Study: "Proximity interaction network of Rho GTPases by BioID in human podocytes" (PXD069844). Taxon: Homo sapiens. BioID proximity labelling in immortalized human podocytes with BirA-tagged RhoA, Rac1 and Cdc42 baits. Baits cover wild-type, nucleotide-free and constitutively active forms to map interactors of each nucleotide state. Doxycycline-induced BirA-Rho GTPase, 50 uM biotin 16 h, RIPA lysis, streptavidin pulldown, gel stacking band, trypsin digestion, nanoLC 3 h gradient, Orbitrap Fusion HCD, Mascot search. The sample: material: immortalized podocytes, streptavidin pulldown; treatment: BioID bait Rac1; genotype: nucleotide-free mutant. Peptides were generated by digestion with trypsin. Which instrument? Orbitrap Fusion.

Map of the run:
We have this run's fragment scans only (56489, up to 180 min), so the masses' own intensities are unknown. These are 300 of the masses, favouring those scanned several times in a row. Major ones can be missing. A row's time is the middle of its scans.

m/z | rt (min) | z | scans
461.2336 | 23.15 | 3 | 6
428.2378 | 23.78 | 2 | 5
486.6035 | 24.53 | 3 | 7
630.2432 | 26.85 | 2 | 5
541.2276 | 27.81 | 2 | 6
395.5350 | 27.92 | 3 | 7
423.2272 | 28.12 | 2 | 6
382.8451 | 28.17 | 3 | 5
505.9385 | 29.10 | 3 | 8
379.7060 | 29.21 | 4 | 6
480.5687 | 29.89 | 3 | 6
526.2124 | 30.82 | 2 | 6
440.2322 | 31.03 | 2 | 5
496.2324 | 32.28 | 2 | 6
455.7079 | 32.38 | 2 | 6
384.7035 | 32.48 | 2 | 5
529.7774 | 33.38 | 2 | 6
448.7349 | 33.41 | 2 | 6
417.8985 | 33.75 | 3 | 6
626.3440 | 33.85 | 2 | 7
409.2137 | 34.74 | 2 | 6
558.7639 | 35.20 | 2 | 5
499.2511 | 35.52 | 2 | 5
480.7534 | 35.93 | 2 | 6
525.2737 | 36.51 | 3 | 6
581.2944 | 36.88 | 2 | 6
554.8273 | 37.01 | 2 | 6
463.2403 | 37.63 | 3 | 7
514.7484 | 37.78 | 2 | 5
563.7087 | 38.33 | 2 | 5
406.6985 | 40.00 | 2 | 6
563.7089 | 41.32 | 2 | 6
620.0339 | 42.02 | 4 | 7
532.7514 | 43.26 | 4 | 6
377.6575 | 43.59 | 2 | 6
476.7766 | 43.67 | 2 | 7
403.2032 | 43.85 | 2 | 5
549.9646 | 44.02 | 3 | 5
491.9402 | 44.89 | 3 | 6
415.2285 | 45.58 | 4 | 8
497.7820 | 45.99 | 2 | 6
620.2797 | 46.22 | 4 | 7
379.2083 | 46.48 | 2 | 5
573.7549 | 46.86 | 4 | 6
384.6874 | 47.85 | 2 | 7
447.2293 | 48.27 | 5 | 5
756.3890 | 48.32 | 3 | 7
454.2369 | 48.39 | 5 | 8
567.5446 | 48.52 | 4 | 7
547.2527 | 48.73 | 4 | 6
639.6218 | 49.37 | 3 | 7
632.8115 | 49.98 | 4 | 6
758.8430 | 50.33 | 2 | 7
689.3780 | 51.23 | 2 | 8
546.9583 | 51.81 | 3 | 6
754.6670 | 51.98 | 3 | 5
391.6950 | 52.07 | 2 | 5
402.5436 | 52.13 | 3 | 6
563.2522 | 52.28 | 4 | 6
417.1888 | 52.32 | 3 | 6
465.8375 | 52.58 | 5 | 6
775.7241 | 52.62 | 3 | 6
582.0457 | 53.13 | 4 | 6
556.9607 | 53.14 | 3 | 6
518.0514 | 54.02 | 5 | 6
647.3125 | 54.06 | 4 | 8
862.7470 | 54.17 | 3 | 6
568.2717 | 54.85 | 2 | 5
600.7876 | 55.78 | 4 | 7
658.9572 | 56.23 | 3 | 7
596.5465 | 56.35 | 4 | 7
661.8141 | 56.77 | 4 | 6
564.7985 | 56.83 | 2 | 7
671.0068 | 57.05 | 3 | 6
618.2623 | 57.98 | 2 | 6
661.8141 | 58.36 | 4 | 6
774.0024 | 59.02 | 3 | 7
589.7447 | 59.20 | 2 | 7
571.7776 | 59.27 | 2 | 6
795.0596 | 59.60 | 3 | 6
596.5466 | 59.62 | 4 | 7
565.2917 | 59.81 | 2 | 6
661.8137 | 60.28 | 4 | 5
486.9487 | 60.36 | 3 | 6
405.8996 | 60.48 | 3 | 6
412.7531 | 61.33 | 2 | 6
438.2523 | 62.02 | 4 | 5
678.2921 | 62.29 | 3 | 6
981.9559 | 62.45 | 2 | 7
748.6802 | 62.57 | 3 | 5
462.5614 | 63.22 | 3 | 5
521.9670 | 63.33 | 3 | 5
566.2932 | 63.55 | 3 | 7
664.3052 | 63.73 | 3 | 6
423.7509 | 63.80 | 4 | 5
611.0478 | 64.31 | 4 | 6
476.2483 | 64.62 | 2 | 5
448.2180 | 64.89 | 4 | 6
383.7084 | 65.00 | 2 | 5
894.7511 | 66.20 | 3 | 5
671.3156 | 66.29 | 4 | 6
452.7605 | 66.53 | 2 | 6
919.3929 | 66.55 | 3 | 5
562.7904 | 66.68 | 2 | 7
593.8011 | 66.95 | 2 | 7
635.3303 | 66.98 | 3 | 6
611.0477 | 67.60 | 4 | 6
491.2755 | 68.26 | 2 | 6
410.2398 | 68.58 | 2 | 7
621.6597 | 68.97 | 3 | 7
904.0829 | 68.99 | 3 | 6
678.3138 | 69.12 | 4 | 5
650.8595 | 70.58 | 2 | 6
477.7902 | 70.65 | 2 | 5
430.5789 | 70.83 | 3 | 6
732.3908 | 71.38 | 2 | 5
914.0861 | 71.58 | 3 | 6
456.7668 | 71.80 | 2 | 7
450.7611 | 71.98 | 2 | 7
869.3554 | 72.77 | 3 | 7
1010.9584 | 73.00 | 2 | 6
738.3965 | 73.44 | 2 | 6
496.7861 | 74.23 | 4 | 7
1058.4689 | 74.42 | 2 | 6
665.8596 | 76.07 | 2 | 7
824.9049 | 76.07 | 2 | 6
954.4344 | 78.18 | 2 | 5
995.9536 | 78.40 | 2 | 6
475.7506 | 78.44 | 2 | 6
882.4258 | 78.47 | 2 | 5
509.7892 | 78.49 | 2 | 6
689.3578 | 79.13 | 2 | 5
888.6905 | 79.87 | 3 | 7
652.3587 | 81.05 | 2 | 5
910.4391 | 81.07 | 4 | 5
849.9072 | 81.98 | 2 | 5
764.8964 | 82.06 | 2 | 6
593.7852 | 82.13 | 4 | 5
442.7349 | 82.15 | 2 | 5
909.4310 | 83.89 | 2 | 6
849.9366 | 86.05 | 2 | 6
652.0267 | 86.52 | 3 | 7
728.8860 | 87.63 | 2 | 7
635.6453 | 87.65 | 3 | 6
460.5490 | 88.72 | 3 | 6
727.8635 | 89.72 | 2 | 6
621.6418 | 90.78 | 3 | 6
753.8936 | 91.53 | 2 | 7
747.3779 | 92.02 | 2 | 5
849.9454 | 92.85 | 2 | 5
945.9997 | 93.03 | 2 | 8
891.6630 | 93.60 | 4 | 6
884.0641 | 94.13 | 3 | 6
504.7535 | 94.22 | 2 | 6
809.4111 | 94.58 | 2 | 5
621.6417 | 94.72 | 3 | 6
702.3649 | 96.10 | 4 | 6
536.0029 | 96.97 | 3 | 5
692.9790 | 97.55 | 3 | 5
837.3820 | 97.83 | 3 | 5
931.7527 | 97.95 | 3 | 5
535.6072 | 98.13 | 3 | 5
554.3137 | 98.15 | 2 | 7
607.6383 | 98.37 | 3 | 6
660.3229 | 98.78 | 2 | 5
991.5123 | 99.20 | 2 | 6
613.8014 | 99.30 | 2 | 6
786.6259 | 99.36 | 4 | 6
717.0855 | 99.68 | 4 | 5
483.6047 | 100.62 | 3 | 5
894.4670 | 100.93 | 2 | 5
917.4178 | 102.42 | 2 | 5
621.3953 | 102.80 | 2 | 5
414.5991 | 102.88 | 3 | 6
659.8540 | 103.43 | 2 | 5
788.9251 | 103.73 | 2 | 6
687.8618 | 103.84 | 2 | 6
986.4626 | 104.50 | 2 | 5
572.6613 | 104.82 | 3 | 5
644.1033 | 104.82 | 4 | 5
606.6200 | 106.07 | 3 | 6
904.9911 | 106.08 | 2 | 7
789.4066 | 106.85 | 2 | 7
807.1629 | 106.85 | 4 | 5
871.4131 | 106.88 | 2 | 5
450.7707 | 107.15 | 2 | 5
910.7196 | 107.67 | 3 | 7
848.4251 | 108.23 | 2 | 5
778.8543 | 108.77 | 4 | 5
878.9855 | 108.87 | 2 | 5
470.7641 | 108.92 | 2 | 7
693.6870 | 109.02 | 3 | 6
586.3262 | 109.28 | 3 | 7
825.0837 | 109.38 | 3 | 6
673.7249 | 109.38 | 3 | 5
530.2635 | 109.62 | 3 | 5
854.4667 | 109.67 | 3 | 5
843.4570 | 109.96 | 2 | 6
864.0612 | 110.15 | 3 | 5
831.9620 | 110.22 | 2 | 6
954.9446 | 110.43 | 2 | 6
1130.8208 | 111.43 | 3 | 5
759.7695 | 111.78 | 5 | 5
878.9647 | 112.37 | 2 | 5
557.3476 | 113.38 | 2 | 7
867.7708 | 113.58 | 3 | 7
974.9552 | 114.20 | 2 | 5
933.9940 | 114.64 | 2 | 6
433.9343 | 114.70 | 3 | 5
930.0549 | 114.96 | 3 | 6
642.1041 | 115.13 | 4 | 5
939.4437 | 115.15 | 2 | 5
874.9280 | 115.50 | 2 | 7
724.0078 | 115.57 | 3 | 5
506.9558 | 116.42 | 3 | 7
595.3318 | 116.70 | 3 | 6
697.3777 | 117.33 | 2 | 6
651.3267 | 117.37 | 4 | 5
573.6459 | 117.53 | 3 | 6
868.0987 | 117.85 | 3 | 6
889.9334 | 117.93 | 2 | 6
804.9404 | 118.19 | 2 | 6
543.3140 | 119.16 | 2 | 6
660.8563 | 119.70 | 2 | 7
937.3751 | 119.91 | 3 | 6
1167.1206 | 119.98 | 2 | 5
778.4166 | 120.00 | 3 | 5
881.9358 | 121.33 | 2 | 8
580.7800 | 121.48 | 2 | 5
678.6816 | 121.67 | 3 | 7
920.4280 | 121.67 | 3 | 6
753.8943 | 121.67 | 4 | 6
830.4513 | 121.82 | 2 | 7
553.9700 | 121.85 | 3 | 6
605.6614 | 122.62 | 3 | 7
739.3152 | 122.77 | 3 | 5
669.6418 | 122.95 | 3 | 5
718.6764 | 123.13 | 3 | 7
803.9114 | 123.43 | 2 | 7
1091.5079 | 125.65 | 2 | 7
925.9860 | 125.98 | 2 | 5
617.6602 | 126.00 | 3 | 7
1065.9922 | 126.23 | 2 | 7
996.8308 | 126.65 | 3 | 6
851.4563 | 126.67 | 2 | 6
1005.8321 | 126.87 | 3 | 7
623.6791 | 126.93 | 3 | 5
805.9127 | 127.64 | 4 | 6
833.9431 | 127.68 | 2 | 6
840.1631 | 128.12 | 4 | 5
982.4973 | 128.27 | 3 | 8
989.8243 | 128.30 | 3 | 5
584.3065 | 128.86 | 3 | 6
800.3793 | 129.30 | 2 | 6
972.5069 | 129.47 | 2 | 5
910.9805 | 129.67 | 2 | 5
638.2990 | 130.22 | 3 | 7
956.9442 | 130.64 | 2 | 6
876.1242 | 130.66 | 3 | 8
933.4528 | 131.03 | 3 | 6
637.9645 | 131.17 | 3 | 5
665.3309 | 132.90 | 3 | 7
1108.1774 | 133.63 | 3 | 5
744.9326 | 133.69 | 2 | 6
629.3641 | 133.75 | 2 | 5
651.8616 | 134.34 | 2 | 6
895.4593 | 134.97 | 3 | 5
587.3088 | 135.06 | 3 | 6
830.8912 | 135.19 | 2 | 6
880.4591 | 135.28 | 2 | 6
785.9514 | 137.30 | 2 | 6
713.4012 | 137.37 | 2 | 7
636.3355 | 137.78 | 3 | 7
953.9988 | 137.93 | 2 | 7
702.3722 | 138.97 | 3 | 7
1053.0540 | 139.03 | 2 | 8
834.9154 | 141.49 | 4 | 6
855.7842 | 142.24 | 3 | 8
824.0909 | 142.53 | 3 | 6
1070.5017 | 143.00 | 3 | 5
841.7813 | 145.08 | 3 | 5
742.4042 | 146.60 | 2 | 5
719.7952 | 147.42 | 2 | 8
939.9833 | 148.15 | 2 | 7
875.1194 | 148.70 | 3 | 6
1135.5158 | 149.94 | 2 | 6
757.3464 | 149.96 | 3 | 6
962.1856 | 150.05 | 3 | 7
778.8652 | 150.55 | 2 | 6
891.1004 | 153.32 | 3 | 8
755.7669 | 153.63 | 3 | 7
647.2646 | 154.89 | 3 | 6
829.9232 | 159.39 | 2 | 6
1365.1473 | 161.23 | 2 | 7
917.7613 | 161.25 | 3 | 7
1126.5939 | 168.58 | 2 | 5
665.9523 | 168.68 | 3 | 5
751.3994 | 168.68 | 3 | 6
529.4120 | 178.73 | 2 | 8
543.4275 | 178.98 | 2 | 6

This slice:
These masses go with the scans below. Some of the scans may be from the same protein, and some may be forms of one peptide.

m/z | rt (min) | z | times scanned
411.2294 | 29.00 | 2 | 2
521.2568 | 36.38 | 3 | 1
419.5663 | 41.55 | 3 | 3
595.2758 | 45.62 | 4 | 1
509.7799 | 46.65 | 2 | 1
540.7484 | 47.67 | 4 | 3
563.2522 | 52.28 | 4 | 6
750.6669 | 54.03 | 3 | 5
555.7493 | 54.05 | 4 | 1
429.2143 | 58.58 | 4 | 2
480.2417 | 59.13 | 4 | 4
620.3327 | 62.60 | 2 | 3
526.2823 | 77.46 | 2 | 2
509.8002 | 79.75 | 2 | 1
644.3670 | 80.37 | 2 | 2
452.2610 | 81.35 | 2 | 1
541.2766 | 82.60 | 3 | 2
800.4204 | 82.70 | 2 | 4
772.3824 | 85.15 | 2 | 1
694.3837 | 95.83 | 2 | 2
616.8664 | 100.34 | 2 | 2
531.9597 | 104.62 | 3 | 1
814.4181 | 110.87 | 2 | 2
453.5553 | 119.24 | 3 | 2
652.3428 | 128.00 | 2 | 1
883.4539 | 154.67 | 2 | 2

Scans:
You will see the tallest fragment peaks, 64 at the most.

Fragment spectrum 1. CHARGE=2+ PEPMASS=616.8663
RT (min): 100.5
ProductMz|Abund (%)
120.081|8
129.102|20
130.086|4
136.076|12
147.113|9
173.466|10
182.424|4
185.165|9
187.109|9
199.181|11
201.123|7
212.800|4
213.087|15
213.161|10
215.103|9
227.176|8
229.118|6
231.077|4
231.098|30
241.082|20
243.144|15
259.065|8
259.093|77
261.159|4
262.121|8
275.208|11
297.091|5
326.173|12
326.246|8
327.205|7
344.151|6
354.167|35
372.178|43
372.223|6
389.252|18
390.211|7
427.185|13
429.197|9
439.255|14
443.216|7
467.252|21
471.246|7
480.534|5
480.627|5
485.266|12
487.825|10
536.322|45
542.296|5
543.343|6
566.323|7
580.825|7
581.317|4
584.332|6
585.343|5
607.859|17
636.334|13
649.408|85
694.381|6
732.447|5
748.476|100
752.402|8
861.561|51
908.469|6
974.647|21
Peptide matches:
1) EELLVIFNKK (prob. 99%)
Labelled peaks: Imm-F (120.081); y1-H2O (129.102); y1-NH3 (130.086); y1 (147.113); int(LV-CO) (185.165); int(LL-CO) (199.181); int(LV) (213.161); int(LL) (227.176); a2 (231.098); b2-H2O (241.082); int(NK) (243.144); b2 (259.093); int(IF) (261.159); int(FN) (262.121); y2 (275.208); int(LLV) (326.246); b3-H2O (354.167); b3 (372.178); y3-NH3 (372.223); y3 (389.252); b4-H2O (467.252); b4 (485.266); y8 2+ (487.825); y4 (536.322); y9-H2O 2+ (543.343); b5-H2O (566.323); b5 (584.332); parent-H2O 2+ (607.859); y5 (649.408); y6 (748.476); y7 (861.561); y8 (974.647)

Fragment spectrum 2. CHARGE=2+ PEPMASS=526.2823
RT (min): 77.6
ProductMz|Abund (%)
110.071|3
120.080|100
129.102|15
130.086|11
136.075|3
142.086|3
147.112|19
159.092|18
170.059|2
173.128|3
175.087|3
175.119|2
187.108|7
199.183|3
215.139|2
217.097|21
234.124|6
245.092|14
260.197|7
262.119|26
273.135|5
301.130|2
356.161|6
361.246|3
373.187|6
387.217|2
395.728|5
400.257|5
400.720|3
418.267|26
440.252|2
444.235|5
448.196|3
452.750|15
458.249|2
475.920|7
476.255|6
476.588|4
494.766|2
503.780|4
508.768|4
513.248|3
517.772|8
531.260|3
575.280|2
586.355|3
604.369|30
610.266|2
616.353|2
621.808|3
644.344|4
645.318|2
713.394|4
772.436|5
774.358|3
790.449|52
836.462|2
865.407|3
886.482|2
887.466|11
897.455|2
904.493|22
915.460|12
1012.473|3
Peptide matches:
1) FNWK(cm)GTIK (prob. 75%)
Labelled peaks: Imm-F (120.080); y1-H2O (129.102); y1-NH3 (130.086); y1 (147.112); Imm-W (159.092); int(TI) (215.139); a2 (234.124); b2-NH3 (245.092); y2 (260.197); b2 (262.119); int(NW-CO) (273.135); int(NW) (301.130); y3 (361.246); int(WK(cm)) (373.187); y6-NH3 2+ (387.217); y6 2+ (395.728); y4-H2O (400.257); y4 (418.267); y7-NH3 2+ (444.235); b3 (448.196); y7 2+ (452.750); parent-NH3 2+ (517.772); int(WK(cm)GT) (531.260); y5-H2O (586.355); y5 (604.369); y6-H2O (772.436); b6-H2O (774.358); y6 (790.449); y7-H2O (886.482); y7-NH3 (887.466); y7 (904.493)

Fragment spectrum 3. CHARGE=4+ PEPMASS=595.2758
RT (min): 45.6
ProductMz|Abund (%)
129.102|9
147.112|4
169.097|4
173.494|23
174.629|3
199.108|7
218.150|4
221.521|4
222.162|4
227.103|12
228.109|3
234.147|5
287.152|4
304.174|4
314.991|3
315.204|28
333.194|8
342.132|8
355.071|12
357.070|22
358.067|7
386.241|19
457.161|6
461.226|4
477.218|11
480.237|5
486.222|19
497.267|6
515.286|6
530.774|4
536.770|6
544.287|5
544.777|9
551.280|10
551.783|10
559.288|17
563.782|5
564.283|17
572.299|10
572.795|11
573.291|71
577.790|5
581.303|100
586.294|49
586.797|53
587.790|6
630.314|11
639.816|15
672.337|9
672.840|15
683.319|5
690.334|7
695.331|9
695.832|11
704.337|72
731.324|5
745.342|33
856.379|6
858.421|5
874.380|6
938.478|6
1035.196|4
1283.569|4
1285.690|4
Peptide matches:
1) KM(ox)K(cm)LPEHPEGGEPEDDEAPAK (prob. 45%)
2) K(cm)M(ox)KLPEHPEGGEPEDDEAPAK (prob. 25%)
The fragments leave the site open.
Labelled peaks for the first candidate: y1-H2O (129.102); y1 (147.112); y2 (218.150); y3 (315.204); int(PED) (342.132); y4 (386.241); int(PEDD) (457.161); b7-NH3 2+ (461.226); y9-H2O 2+ (477.218); y9 2+ (486.222); y5-H2O (497.267); y5 (515.286); y6 (630.314); b11 2+ (639.816); b12-H2O 2+ (695.331); b12-NH3 2+ (695.832); b12 2+ (704.337); y7 (745.342); y8-H2O (856.379); y8 (874.380); b7 (938.478)

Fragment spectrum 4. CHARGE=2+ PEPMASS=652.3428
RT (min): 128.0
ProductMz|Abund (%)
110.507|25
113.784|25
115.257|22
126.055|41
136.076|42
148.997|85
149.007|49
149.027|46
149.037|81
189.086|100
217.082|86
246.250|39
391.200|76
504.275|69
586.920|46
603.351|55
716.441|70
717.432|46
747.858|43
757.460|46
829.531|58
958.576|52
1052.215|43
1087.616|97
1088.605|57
Peptide matches:
1) SEEELLVIFN(-nh3)K (prob. 75%)
Labelled peaks: a2 (189.086); b2 (217.082); y3 (391.200); y4 (504.275); y5 (603.351); y6 (716.441); y7 (829.531); y8 (958.576); y9 (1087.616)

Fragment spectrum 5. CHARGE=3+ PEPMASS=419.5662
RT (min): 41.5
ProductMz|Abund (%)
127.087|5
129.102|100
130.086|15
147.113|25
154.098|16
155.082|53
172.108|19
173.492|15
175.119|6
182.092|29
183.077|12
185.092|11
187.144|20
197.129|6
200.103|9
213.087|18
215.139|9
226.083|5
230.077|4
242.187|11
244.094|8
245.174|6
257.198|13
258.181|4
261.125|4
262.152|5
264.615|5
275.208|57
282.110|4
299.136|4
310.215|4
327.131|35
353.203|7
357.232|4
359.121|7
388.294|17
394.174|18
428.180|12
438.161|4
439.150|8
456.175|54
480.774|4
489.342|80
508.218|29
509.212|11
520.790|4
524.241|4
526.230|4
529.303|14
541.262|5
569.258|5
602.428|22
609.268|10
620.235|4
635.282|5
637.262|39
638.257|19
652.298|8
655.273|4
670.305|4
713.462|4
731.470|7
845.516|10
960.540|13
Peptide matches:
1) QAPDNEITIKK (prob. 99%)
Labelled peaks: y1-H2O (129.102); y1-NH3 (130.086); y1 (147.113); a2 (172.108); b2-H2O (182.092); b2-NH3 (183.077); int(PD-CO) (185.092); int(IT-CO) (187.144); int(IT-H2O) (197.129); b2 (200.103); int(PD) (213.087); int(IT) (215.139); int(NE-H2O) (226.083); int(DN) (230.077); int(IK) (242.187); int(NE) (244.094); y4 2+ (245.174); y2-H2O (257.198); y2-NH3 (258.181); y2 (275.208); int(PDN) (327.131); y9 3+ (353.203); y6-H2O 2+ (357.232); int(DNE) (359.121); y3 (388.294); b4-H2O (394.174); int(PDNE) (456.175); y8 2+ (480.774); y4 (489.342); b5-H2O (508.218); y9-NH3 2+ (520.790); b5 (526.230); y9 2+ (529.303); int(PDNEI) (569.258); y5 (602.428); b6-H2O (637.262); b6 (655.273); int(PDNEIT) (670.305); y6-H2O (713.462); y6 (731.470); y7 (845.516); y8 (960.540)

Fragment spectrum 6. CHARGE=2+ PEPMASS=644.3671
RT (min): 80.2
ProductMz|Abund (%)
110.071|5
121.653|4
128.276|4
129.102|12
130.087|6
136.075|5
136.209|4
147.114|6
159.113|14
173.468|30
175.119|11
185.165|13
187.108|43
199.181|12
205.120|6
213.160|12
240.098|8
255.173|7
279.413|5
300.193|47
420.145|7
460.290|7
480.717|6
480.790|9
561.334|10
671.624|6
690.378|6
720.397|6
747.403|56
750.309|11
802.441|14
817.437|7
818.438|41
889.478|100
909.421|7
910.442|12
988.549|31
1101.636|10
Peptide matches:
1) SVLVAAGETATLR (prob. 99%)
Labelled peaks: a2 (159.113); y1 (175.119); int(VL-CO) (185.165); b2 (187.108); int(VL) (213.160); b3 (300.193); y4 (460.290); y5 (561.334); y6 (690.378); y7 (747.403); y8 (818.438); y9 (889.478); y10 (988.549); y11 (1101.636)

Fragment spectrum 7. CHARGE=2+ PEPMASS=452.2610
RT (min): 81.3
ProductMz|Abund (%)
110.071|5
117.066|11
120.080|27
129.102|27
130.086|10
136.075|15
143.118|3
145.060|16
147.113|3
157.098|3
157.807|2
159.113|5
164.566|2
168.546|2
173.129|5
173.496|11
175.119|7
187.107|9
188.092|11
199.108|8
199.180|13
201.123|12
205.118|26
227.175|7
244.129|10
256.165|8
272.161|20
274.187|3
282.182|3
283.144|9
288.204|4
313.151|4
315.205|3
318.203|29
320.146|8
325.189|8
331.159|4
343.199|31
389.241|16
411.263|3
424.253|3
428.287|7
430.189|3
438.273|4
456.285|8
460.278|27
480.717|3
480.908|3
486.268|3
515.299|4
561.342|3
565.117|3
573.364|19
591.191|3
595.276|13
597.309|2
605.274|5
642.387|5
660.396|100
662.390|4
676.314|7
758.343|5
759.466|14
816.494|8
Peptide matches:
1) K(fo)SSLAELK (prob. 85%)
2) (fo)-KSSLAELK (prob. 5%)
The fragments leave the site open.
Labelled peaks for the first candidate: a1 (129.102); y1-NH3 (130.086); y1 (147.113); b2 (244.129); int(SLA) (272.161); b3-H2O (313.151); b3 (331.159); y3 (389.241); y4 (460.278); y5 (573.364); y6-H2O (642.387); y6 (660.396)

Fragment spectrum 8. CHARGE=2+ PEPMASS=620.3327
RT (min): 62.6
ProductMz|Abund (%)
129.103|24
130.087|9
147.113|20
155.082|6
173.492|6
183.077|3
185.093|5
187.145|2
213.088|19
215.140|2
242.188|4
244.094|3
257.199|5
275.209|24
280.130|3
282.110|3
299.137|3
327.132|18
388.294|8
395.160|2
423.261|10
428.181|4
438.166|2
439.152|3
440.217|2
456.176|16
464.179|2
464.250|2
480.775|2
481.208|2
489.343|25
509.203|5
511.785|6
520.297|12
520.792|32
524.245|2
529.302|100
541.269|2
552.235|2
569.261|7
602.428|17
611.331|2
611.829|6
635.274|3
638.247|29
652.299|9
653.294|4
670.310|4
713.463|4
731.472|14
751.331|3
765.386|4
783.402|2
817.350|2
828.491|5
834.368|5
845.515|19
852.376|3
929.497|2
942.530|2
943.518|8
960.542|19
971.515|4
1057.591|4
Against scan 5, the neutral mass is about 17.03 Da lighter. Recurring here: scan 5's y3, y4, y5, y6, y7, y8, y8 2+ and y9 2+. Shifted by that mass: scan 5's b2 to 183.077, b5 to 509.203, b6 to 638.247.
Peptide matches:
1) (pyro)-QAPDNEITIKK (prob. 99%)
Labelled peaks: y1-H2O (129.103); y1-NH3 (130.087); y1 (147.113); a2 (155.082); b2 (183.077); int(PD-CO) (185.093); int(IT-CO) (187.145); int(PD) (213.088); int(IT) (215.140); int(IK) (242.188); int(NE) (244.094); y2-H2O (257.199); y2 (275.209); b3 (280.130); int(PDN) (327.132); y3 (388.294); b4 (395.160); y7 2+ (423.261); int(PDNE) (456.176); y8 2+ (480.775); a5 (481.208); y4 (489.343); b5 (509.203); y9-H2O 2+ (520.297); y9-NH3 2+ (520.792); y9 2+ (529.302); int(PDNEI) (569.261); y5 (602.428); parent-H2O 2+ (611.331); parent-NH3 2+ (611.829); b6 (638.247); int(PDNEIT) (670.310); y6-H2O (713.463); y6 (731.472); b7 (751.331); y7-NH3 (828.491); b8-H2O (834.368); y7 (845.515); b8 (852.376); y8-H2O (942.530); y8-NH3 (943.518); y8 (960.542); y9 (1057.591)

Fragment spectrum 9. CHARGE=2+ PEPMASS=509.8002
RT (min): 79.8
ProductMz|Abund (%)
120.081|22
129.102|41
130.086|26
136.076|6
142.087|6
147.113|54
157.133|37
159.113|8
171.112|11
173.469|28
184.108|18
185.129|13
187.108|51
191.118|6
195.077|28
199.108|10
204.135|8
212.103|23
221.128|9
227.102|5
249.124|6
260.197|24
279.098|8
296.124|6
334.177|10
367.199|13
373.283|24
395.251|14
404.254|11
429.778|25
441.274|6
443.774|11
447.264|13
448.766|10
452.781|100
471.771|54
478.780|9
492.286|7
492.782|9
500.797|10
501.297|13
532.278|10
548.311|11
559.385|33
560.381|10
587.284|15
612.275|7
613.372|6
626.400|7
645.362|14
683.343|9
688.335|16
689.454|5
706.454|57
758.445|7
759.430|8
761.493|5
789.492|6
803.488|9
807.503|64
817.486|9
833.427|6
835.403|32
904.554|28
Peptide matches:
1) NPTFK(cm)LLK (prob. 75%)
Labelled peaks: Imm-F (120.081); y1-H2O (129.102); y1-NH3 (130.086); y1 (147.113); int(PT-CO) (171.112); a2 (184.108); b2-NH3 (195.077); int(PT) (199.108); b2 (212.103); int(TF-CO) (221.128); int(TF) (249.124); y2 (260.197); b3-NH3 (296.124); int(FK(cm)) (334.177); y3 (373.283); y6-H2O 2+ (395.251); y6 2+ (404.254); y7-H2O 2+ (443.774); int(FK(cm)L) (447.264); y7 2+ (452.781); parent-H2O 2+ (500.797); parent-H2O 2+ isotope (501.297); int(PTFK(cm)) (532.278); int(TFK(cm)L) (548.311); y4 (559.385); int(PTFK(cm)L) (645.362); y5 (706.454); int(PTFK(cm)LL) (758.445); y6-H2O (789.492); y6 (807.503); y7 (904.554)

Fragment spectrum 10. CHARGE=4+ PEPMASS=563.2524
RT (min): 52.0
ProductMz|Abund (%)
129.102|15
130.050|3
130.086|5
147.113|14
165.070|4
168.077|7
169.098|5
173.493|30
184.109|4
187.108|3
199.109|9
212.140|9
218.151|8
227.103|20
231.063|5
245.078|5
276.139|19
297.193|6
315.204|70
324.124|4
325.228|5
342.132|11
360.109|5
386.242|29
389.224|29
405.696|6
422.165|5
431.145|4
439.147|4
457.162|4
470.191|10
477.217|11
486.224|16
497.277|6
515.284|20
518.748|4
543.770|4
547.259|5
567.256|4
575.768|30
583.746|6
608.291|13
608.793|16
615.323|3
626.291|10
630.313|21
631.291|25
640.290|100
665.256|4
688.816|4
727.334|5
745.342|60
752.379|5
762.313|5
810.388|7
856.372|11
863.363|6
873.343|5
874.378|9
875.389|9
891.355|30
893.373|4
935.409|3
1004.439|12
Peptide matches: none found

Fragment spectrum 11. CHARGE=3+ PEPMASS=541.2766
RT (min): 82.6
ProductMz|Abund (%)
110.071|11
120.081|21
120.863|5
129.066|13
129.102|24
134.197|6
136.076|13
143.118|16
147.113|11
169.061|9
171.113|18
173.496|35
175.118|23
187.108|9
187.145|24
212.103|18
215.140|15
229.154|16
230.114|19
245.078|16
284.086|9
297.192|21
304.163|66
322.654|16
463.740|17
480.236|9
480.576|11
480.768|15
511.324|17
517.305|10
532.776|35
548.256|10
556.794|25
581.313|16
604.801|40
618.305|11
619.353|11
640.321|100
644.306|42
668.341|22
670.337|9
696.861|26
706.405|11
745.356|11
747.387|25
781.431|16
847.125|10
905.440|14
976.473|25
Peptide matches: no reliable match

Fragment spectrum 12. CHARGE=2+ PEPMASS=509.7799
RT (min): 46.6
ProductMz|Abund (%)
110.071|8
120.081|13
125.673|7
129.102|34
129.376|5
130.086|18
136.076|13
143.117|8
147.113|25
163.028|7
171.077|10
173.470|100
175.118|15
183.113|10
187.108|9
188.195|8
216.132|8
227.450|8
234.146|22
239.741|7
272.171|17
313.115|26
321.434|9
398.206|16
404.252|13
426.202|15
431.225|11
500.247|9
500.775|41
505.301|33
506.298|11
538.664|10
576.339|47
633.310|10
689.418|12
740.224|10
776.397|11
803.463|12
Peptide matches:
1) QSNLATGLSK (prob. 99%)
Labelled peaks: y1-H2O (129.102); y1-NH3 (130.086); y1 (147.113); y2-H2O (216.132); y2 (234.146); b3-NH3 (313.115); y4 (404.252); b4-NH3 (426.202); parent-H2O 2+ (500.775); y5 (505.301); y6 (576.339); y7 (689.418); y8 (803.463)

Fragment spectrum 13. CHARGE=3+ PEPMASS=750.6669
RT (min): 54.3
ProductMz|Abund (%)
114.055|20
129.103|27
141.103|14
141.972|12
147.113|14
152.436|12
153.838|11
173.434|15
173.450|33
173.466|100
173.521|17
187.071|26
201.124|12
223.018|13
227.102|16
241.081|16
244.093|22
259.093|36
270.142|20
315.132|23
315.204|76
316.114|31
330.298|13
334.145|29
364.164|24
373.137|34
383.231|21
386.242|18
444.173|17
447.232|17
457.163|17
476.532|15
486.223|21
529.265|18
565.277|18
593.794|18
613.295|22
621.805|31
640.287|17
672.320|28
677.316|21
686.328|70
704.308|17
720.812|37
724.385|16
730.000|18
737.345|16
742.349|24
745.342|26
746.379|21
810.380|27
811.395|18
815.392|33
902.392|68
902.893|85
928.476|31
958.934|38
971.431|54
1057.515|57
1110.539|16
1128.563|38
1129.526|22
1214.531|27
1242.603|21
Peptide matches:
1) M(ox)K(cm)LPEHPEGGEPEDDEAPAK (prob. 40%)
Labelled peaks: y1-H2O (129.103); y1 (147.113); y2-NH3 (201.124); int(EGG) (244.093); y3 (315.204); int(DEA) (316.114); b2 (334.145); y7-H2O 2+ (364.164); int(EGGE) (373.137); b3-CH4SO (383.231); y4 (386.242); b3 (447.232); y9 2+ (486.223); b11 2+ (640.287); y14 2+ (720.812); y7 (745.342); b6 (810.380); y17 2+ (902.392); y17 2+ isotope (902.893); y18 2+ (958.934); y9 (971.431); y12 (1214.531)

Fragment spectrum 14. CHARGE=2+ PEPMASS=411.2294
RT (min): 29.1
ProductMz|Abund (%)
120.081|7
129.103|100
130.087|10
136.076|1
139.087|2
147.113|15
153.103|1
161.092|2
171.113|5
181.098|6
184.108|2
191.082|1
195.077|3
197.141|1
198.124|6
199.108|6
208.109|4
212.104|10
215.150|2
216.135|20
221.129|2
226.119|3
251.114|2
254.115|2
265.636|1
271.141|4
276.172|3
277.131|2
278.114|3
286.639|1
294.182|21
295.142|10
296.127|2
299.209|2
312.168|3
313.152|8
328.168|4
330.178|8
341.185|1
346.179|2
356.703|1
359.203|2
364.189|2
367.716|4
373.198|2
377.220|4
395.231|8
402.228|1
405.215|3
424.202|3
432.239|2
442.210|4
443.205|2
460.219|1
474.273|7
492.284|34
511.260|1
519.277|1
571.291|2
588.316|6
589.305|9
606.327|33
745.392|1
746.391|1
Peptide matches:
1) SKNPTFK (prob. 99%)
Labelled peaks: Imm-F (120.081); y1-H2O (129.103); y1-NH3 (130.087); y1 (147.113); int(NP-CO) (184.108); b2-H2O (198.124); b2-NH3 (199.108); int(NP) (212.104); b2 (216.135); y2-H2O (276.172); y2 (294.182); b3-H2O (312.168); b3-NH3 (313.152); int(PTF-H2O) (328.168); b3 (330.178); int(PTF) (346.179); y6-NH3 2+ (359.203); y6 2+ (367.716); y3-H2O (377.220); y3 (395.231); parent-H2O 2+ (402.228); int(NPTF) (460.219); y4-H2O (474.273); y4 (492.284); y5-H2O (588.316); y5-NH3 (589.305); y5 (606.327)

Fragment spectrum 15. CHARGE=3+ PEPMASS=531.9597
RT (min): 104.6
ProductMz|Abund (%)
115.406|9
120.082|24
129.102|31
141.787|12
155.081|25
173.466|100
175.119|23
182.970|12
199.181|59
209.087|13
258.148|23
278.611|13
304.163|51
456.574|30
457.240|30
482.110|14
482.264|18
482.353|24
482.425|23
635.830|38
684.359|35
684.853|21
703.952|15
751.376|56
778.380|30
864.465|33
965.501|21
Peptide matches:
1) LLPGFTTLGFKDER (prob. 99%)
Labelled peaks: Imm-F (120.082); int(PG) (155.081); y1 (175.119); a2 (199.181); y2 (304.163); y12 3+ (456.574); y11 2+ (635.830); y12 2+ (684.359); y6 (751.376); y7 (864.465); y8 (965.501)

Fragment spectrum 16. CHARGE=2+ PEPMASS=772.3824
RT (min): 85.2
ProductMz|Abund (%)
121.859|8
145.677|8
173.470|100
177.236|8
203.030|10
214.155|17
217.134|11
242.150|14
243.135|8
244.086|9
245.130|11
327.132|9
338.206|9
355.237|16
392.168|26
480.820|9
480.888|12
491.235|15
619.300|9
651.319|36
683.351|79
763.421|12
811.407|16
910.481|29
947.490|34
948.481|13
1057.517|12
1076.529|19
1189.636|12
Peptide matches:
1) LEPFM(ox)VQPNPEAR (prob. 90%)
Labelled peaks: b2 (243.135); int(PFM(ox)) (392.168); int(PFM(ox)V) (491.235); y11 2+ (651.319); y6 (683.351); y7 (811.407); y8 (910.481); y9 (1057.517)

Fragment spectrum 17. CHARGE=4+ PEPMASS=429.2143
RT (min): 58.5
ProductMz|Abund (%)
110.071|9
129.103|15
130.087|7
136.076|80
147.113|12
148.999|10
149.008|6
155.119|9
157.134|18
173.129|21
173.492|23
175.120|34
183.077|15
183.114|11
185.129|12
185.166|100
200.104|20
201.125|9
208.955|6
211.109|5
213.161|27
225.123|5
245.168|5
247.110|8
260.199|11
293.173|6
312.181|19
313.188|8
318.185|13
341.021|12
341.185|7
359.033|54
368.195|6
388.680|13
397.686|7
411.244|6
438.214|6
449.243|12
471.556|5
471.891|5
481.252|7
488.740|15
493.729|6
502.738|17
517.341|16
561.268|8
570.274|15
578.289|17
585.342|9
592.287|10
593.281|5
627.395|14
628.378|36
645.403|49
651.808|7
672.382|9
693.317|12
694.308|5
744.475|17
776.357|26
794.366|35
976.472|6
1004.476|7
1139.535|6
Peptide matches: unidentified

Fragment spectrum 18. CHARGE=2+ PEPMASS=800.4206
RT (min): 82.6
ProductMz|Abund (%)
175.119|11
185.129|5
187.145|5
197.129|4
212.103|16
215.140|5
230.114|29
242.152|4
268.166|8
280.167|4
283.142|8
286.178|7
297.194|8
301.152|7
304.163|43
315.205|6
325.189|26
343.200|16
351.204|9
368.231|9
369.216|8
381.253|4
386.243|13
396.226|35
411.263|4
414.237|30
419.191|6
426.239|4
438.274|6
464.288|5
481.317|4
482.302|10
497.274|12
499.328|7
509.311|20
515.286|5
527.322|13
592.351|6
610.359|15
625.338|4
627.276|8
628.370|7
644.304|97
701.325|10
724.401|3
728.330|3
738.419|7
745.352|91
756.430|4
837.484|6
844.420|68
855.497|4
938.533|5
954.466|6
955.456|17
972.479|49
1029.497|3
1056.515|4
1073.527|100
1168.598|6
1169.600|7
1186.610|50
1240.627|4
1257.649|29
Peptide matches:
1) GATLALTQVTPQDER (prob. 99%)
Labelled peaks: y1 (175.119); int(LA) (185.129); int(TL-CO) (187.145); int(TL-H2O) (197.129); b3-H2O (212.103); int(TL) (215.140); b3 (230.114); int(ATL-H2O) (268.166); int(ATL) (286.178); y2 (304.163); a4 (315.205); b4-H2O (325.189); b4 (343.200); a5 (386.243); b5-H2O (396.226); b5 (414.237); y3 (419.191); int(QVTP) (426.239); a6 (499.328); b6-H2O (509.311); b6 (527.322); b7-H2O (610.359); y5-NH3 (627.276); b7 (628.370); y5 (644.304); y6-NH3 (728.330); b8-H2O (738.419); y6 (745.352); b8 (756.430); b9-H2O (837.484); y7 (844.420); b9 (855.497); b10-H2O (938.533); y8-H2O (954.466); y8-NH3 (955.456); y8 (972.479); y9 (1073.527); y10-H2O (1168.598); y10-H2O isotope (1169.600); y10 (1186.610); y11-NH3 (1240.627); y11 (1257.649)

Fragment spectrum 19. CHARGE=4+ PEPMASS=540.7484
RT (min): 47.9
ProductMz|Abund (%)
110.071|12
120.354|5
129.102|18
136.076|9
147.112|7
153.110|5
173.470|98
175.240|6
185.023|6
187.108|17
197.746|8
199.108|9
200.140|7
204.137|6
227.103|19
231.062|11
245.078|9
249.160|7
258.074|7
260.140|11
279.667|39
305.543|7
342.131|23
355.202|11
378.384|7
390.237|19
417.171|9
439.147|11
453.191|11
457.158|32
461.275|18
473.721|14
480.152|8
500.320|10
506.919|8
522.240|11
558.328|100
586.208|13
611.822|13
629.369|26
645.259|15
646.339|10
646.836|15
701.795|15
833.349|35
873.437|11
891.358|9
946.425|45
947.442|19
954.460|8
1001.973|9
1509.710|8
Peptide matches:
1) LPEHPEGGEPEDDEAPAK(cm)GK (prob. 75%)
Labelled peaks: Imm-H (110.071); y1-H2O (129.102); y1 (147.112); y2-NH3 (187.108); y2 (204.137); y5 2+ (279.667); int(PED) (342.131); int(PAK(cm)) (355.202); y3 (390.237); int(PEDD) (457.158); y4 (461.275); b9 2+ (473.721); b10 2+ (522.240); y5 (558.328); y6 (629.369); b13 2+ (701.795); y8 (873.437); b9 (946.425)

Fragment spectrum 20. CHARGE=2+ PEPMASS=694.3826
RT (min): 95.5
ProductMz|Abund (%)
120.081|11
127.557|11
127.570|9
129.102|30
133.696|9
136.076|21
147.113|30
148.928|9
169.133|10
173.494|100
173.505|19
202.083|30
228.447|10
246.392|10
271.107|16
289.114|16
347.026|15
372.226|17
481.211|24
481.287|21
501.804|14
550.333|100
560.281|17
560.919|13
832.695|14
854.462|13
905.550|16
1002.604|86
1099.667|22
Peptide matches:
1) SNSPPGLLNVYVK (prob. 90%)
Labelled peaks: y1-H2O (129.102); Imm-Y (136.076); y1 (147.113); b2 (202.083); b3-H2O (271.107); b3 (289.114); y9 2+ (501.804); y10 2+ (550.333); y8 (905.550); y9 (1002.604); y10 (1099.667)

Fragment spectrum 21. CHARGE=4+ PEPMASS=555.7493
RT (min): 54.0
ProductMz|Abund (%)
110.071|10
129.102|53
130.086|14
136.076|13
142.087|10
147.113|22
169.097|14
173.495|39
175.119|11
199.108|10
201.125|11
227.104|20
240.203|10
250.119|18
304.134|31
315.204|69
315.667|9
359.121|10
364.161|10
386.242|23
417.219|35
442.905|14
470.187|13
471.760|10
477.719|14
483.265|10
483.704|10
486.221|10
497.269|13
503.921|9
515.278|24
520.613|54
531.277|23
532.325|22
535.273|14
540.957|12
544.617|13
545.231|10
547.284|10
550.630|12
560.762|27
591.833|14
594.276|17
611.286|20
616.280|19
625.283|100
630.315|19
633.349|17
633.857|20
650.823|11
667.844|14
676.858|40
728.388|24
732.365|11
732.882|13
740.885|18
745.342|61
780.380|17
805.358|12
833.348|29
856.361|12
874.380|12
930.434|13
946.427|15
Peptide matches:
1) (fo)-M(ox)KLPEHPEGGEPEDDEAPAK (prob. 90%)
Labelled peaks: Imm-H (110.071); y1-H2O (129.102); y1-NH3 (130.086); y1 (147.113); int(AP) (169.097); int(PE-CO) (199.108); y2-NH3 (201.125); int(PE) (227.104); b2 (304.134); y3 (315.204); int(PEH) (364.161); y4 (386.242); b3 (417.219); int(PEGGE) (470.187); y9 2+ (486.221); y5-H2O (497.269); y5 (515.278); b10 2+ (560.762); b11-H2O 2+ (616.280); b11 2+ (625.283); y6 (630.315); y7 (745.342); b6 (780.380); y8-H2O (856.361); y8 (874.380)

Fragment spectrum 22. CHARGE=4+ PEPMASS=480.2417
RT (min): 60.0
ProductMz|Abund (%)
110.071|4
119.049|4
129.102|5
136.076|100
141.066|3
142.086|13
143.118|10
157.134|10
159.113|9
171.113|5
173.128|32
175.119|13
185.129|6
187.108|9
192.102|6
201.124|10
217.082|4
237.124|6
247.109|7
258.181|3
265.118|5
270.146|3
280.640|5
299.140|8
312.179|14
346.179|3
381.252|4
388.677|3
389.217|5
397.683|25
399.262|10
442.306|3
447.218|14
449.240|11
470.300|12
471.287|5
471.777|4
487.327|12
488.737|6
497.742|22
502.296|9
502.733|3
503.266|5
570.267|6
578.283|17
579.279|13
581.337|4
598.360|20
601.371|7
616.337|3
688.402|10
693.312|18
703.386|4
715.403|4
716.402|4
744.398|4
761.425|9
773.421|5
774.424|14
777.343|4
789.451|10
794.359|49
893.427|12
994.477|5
Peptide matches:
1) K(cm)VLAQYYTVTDEHHR (prob. 75%)
Labelled peaks: Imm-H (110.071); Imm-Y (136.076); int(LA-CO) (157.134); a1 (159.113); int(TV-CO) (173.128); y1 (175.119); int(LA) (185.129); int(TV) (201.124); int(TD) (217.082); int(YT-CO) (237.124); int(YT-H2O) (247.109); a2 (258.181); int(YT) (265.118); y4-H2O 2+ (280.640); y2 (312.179); b3-H2O (381.252); y6-H2O 2+ (388.677); y6 2+ (397.683); b3 (399.262); a4 (442.306); y7 2+ (447.218); y3 (449.240); b4 (470.300); y8-H2O 2+ (488.737); y8 2+ (497.742); y9-H2O 2+ (570.267); y4 (578.283); y9 2+ (579.279); b5-NH3 (581.337); b5 (598.360); y5 (693.312); b6-NH3 (744.398); b6 (761.425); y6 (794.359); y7 (893.427); y8 (994.477)

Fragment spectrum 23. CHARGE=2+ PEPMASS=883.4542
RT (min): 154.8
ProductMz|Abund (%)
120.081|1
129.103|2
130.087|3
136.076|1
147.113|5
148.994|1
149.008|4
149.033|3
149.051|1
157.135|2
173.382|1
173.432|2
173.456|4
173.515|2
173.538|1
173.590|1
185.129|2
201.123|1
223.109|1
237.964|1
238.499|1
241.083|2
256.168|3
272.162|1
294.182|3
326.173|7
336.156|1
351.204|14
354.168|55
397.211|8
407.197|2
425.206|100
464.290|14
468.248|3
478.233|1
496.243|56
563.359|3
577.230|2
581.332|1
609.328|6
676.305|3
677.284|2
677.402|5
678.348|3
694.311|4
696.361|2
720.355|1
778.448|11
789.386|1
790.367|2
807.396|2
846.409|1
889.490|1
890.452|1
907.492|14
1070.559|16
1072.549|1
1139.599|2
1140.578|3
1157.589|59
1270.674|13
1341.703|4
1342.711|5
Peptide matches:
1) (pyro)-QELAAISYETNVLGFK (prob. 99%)
Labelled peaks: Imm-F (120.081); y1-H2O (129.103); y1-NH3 (130.087); Imm-Y (136.076); y1 (147.113); int(LA-CO) (157.135); int(LA) (185.129); int(IS) (201.123); b2 (241.083); int(LAA) (256.168); int(AIS) (272.162); y2 (294.182); a3 (326.173); b3-H2O (336.156); y3 (351.204); b3 (354.168); a4 (397.211); b4-H2O (407.197); b4 (425.206); y4 (464.290); a5 (468.248); b5-H2O (478.233); b5 (496.243); y5 (563.359); a6 (581.332); b6 (609.328); y6 (677.402); b7-H2O (678.348); b7 (696.361); y7 (778.448); y8-H2O (889.490); y8 (907.492); y9 (1070.559); y10 (1157.589); y11 (1270.674); y12 (1341.703); y12 isotope (1342.711)

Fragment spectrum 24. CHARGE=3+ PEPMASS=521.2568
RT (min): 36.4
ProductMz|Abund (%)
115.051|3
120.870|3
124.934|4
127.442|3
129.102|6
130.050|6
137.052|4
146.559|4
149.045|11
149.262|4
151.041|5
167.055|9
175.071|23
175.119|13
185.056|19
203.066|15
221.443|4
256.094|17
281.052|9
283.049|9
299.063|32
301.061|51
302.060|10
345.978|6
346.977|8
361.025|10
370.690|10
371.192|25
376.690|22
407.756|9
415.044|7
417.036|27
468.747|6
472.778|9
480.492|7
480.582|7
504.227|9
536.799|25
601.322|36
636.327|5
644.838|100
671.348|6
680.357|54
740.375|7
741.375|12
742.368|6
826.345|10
Peptide matches:
1) DSASEEEARVGAGKR (prob. 90%)
Labelled peaks: a2 (175.071); y1 (175.119); b2-H2O (185.056); b2 (203.066); b3-H2O (256.094); y8 2+ (407.756); y10 2+ (536.799); y11 2+ (601.322); y12-NH3 2+ (636.327); y12 2+ (644.838); y13-H2O 2+ (671.348); y13 2+ (680.357)

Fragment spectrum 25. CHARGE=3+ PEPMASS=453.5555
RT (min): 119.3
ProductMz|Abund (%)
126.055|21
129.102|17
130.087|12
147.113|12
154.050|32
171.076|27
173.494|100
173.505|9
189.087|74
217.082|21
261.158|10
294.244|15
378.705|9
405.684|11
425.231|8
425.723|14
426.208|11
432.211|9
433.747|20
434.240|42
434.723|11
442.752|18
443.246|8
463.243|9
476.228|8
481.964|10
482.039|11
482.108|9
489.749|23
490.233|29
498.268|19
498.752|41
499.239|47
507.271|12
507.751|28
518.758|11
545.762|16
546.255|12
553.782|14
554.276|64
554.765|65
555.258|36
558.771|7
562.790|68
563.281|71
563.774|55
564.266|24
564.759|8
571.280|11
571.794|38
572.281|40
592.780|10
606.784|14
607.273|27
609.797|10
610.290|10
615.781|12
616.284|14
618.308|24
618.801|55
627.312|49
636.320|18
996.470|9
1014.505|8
Peptide matches:
1) SEEELLVIFNK and a calcium ion in place of two protons (+37.947 Da), position not fixed by the fragments (prob. 55%)
Labelled peaks: y1-H2O (129.102); y1-NH3 (130.087); y1 (147.113); a2 (189.087); b2 (217.082); y2 (261.158); y8-H2O 2+ (498.268); y8-NH3 2+ (498.752); y8 2+ (507.271); y9-H2O 2+ (562.790); y9-NH3 2+ (563.281); y9 2+ (571.794); y10-H2O 2+ (627.312); y10 2+ (636.320)

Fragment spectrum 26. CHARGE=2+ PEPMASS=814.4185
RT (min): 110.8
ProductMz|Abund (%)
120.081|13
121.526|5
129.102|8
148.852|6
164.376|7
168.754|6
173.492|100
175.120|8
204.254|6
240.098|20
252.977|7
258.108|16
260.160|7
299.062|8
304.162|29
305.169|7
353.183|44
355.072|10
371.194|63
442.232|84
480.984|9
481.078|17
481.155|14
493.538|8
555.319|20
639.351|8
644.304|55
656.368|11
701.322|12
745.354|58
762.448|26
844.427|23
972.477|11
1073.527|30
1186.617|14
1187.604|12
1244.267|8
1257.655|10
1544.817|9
Relative to scan 18, this peptide measures about 28.00 Da heavier. Shared peaks include that scan's y2, y5, y6, y7, y8, y9, y10 and y11. Shifted by that mass: that scan's b3 to 258.108, b4 to 371.194, b5 to 442.232, b6 to 555.319, b7 to 656.368.
Peptide matches:
1) (fo)-GATLALTQVTPQDER (prob. 90%)
Labelled peaks: y1 (175.120); b3-H2O (240.098); b3 (258.108); y2 (304.162); b4-H2O (353.183); b4 (371.194); b5 (442.232); b6 (555.319); y5 (644.304); b7 (656.368); y6 (745.354); y7 (844.427); y8 (972.477); y9 (1073.527); y10 (1186.617); y11 (1257.655)

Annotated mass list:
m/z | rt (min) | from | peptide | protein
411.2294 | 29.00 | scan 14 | SKNPTFK | LYAR
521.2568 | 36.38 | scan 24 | DSASEEEARVGAGKR | LYAR
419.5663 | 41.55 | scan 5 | QAPDNEITIKK | LYAR
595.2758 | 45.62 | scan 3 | KM(ox)K(cm)LPEHPEGGEPEDDEAPAK (only a guess) | LYAR, if the peptide is right
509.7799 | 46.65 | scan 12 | QSNLATGLSK | SH3D19
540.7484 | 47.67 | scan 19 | LPEHPEGGEPEDDEAPAK(cm)GK (uncertain) | LYAR, if the peptide is right
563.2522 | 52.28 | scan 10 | not assigned | -
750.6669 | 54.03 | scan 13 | M(ox)K(cm)LPEHPEGGEPEDDEAPAK (only a guess) | LYAR, if the peptide is right
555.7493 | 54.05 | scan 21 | (fo)-M(ox)KLPEHPEGGEPEDDEAPAK | LYAR
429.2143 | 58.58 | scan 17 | not assigned | -
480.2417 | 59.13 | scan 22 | K(cm)VLAQYYTVTDEHHR (uncertain) | LYAR, if the peptide is right
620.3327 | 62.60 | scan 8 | (pyro)-QAPDNEITIKK | LYAR
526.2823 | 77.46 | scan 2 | FNWK(cm)GTIK (uncertain) | LYAR, if the peptide is right
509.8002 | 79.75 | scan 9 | NPTFK(cm)LLK (uncertain) | LYAR, if the peptide is right
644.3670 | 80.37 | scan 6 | SVLVAAGETATLR | SIRPA
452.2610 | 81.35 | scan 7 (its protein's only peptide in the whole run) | K(fo)SSLAELK (site uncertain) | AFAP1L1 (rests on one peptide)
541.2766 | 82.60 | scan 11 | not assigned | -
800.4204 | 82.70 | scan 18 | GATLALTQVTPQDER | MCAM
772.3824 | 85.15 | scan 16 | LEPFM(ox)VQPNPEAR | TULP3
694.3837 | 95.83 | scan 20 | SNSPPGLLNVYVK | PTPRM
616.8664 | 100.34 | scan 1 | EELLVIFNKK | LYAR
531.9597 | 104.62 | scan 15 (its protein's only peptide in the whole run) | LLPGFTTLGFKDER | BRD9 (rests on one peptide)
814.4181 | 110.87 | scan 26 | (fo)-GATLALTQVTPQDER | MCAM
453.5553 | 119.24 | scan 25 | SEEELLVIFNK with a calcium ion in place of two protons (+37.947 Da); the site is not settled (uncertain) | LYAR, if the peptide is right
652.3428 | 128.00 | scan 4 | SEEELLVIFN(-nh3)K (uncertain) | LYAR, if the peptide is right
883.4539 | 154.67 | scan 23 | (pyro)-QELAAISYETNVLGFK | TULP3

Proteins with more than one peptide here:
- Scans 1, 5, 8, 14, 21 and 24: 5 peptides of Cell growth-regulating nucleolar protein (LYAR, Q9NX58). These scans cover residues 257-271, 287-306, 321-331, 352-361 and 363-369 of its 379 residues. Scans 2, 3, 4, 9, 13, 19, 22 and 25 may belong here too.
- Scans 16 and 23: 2 peptides of Tubby-related protein 3 (TULP3, O75386). These scans cover residues 44-56 and 301-316 of its 442 residues.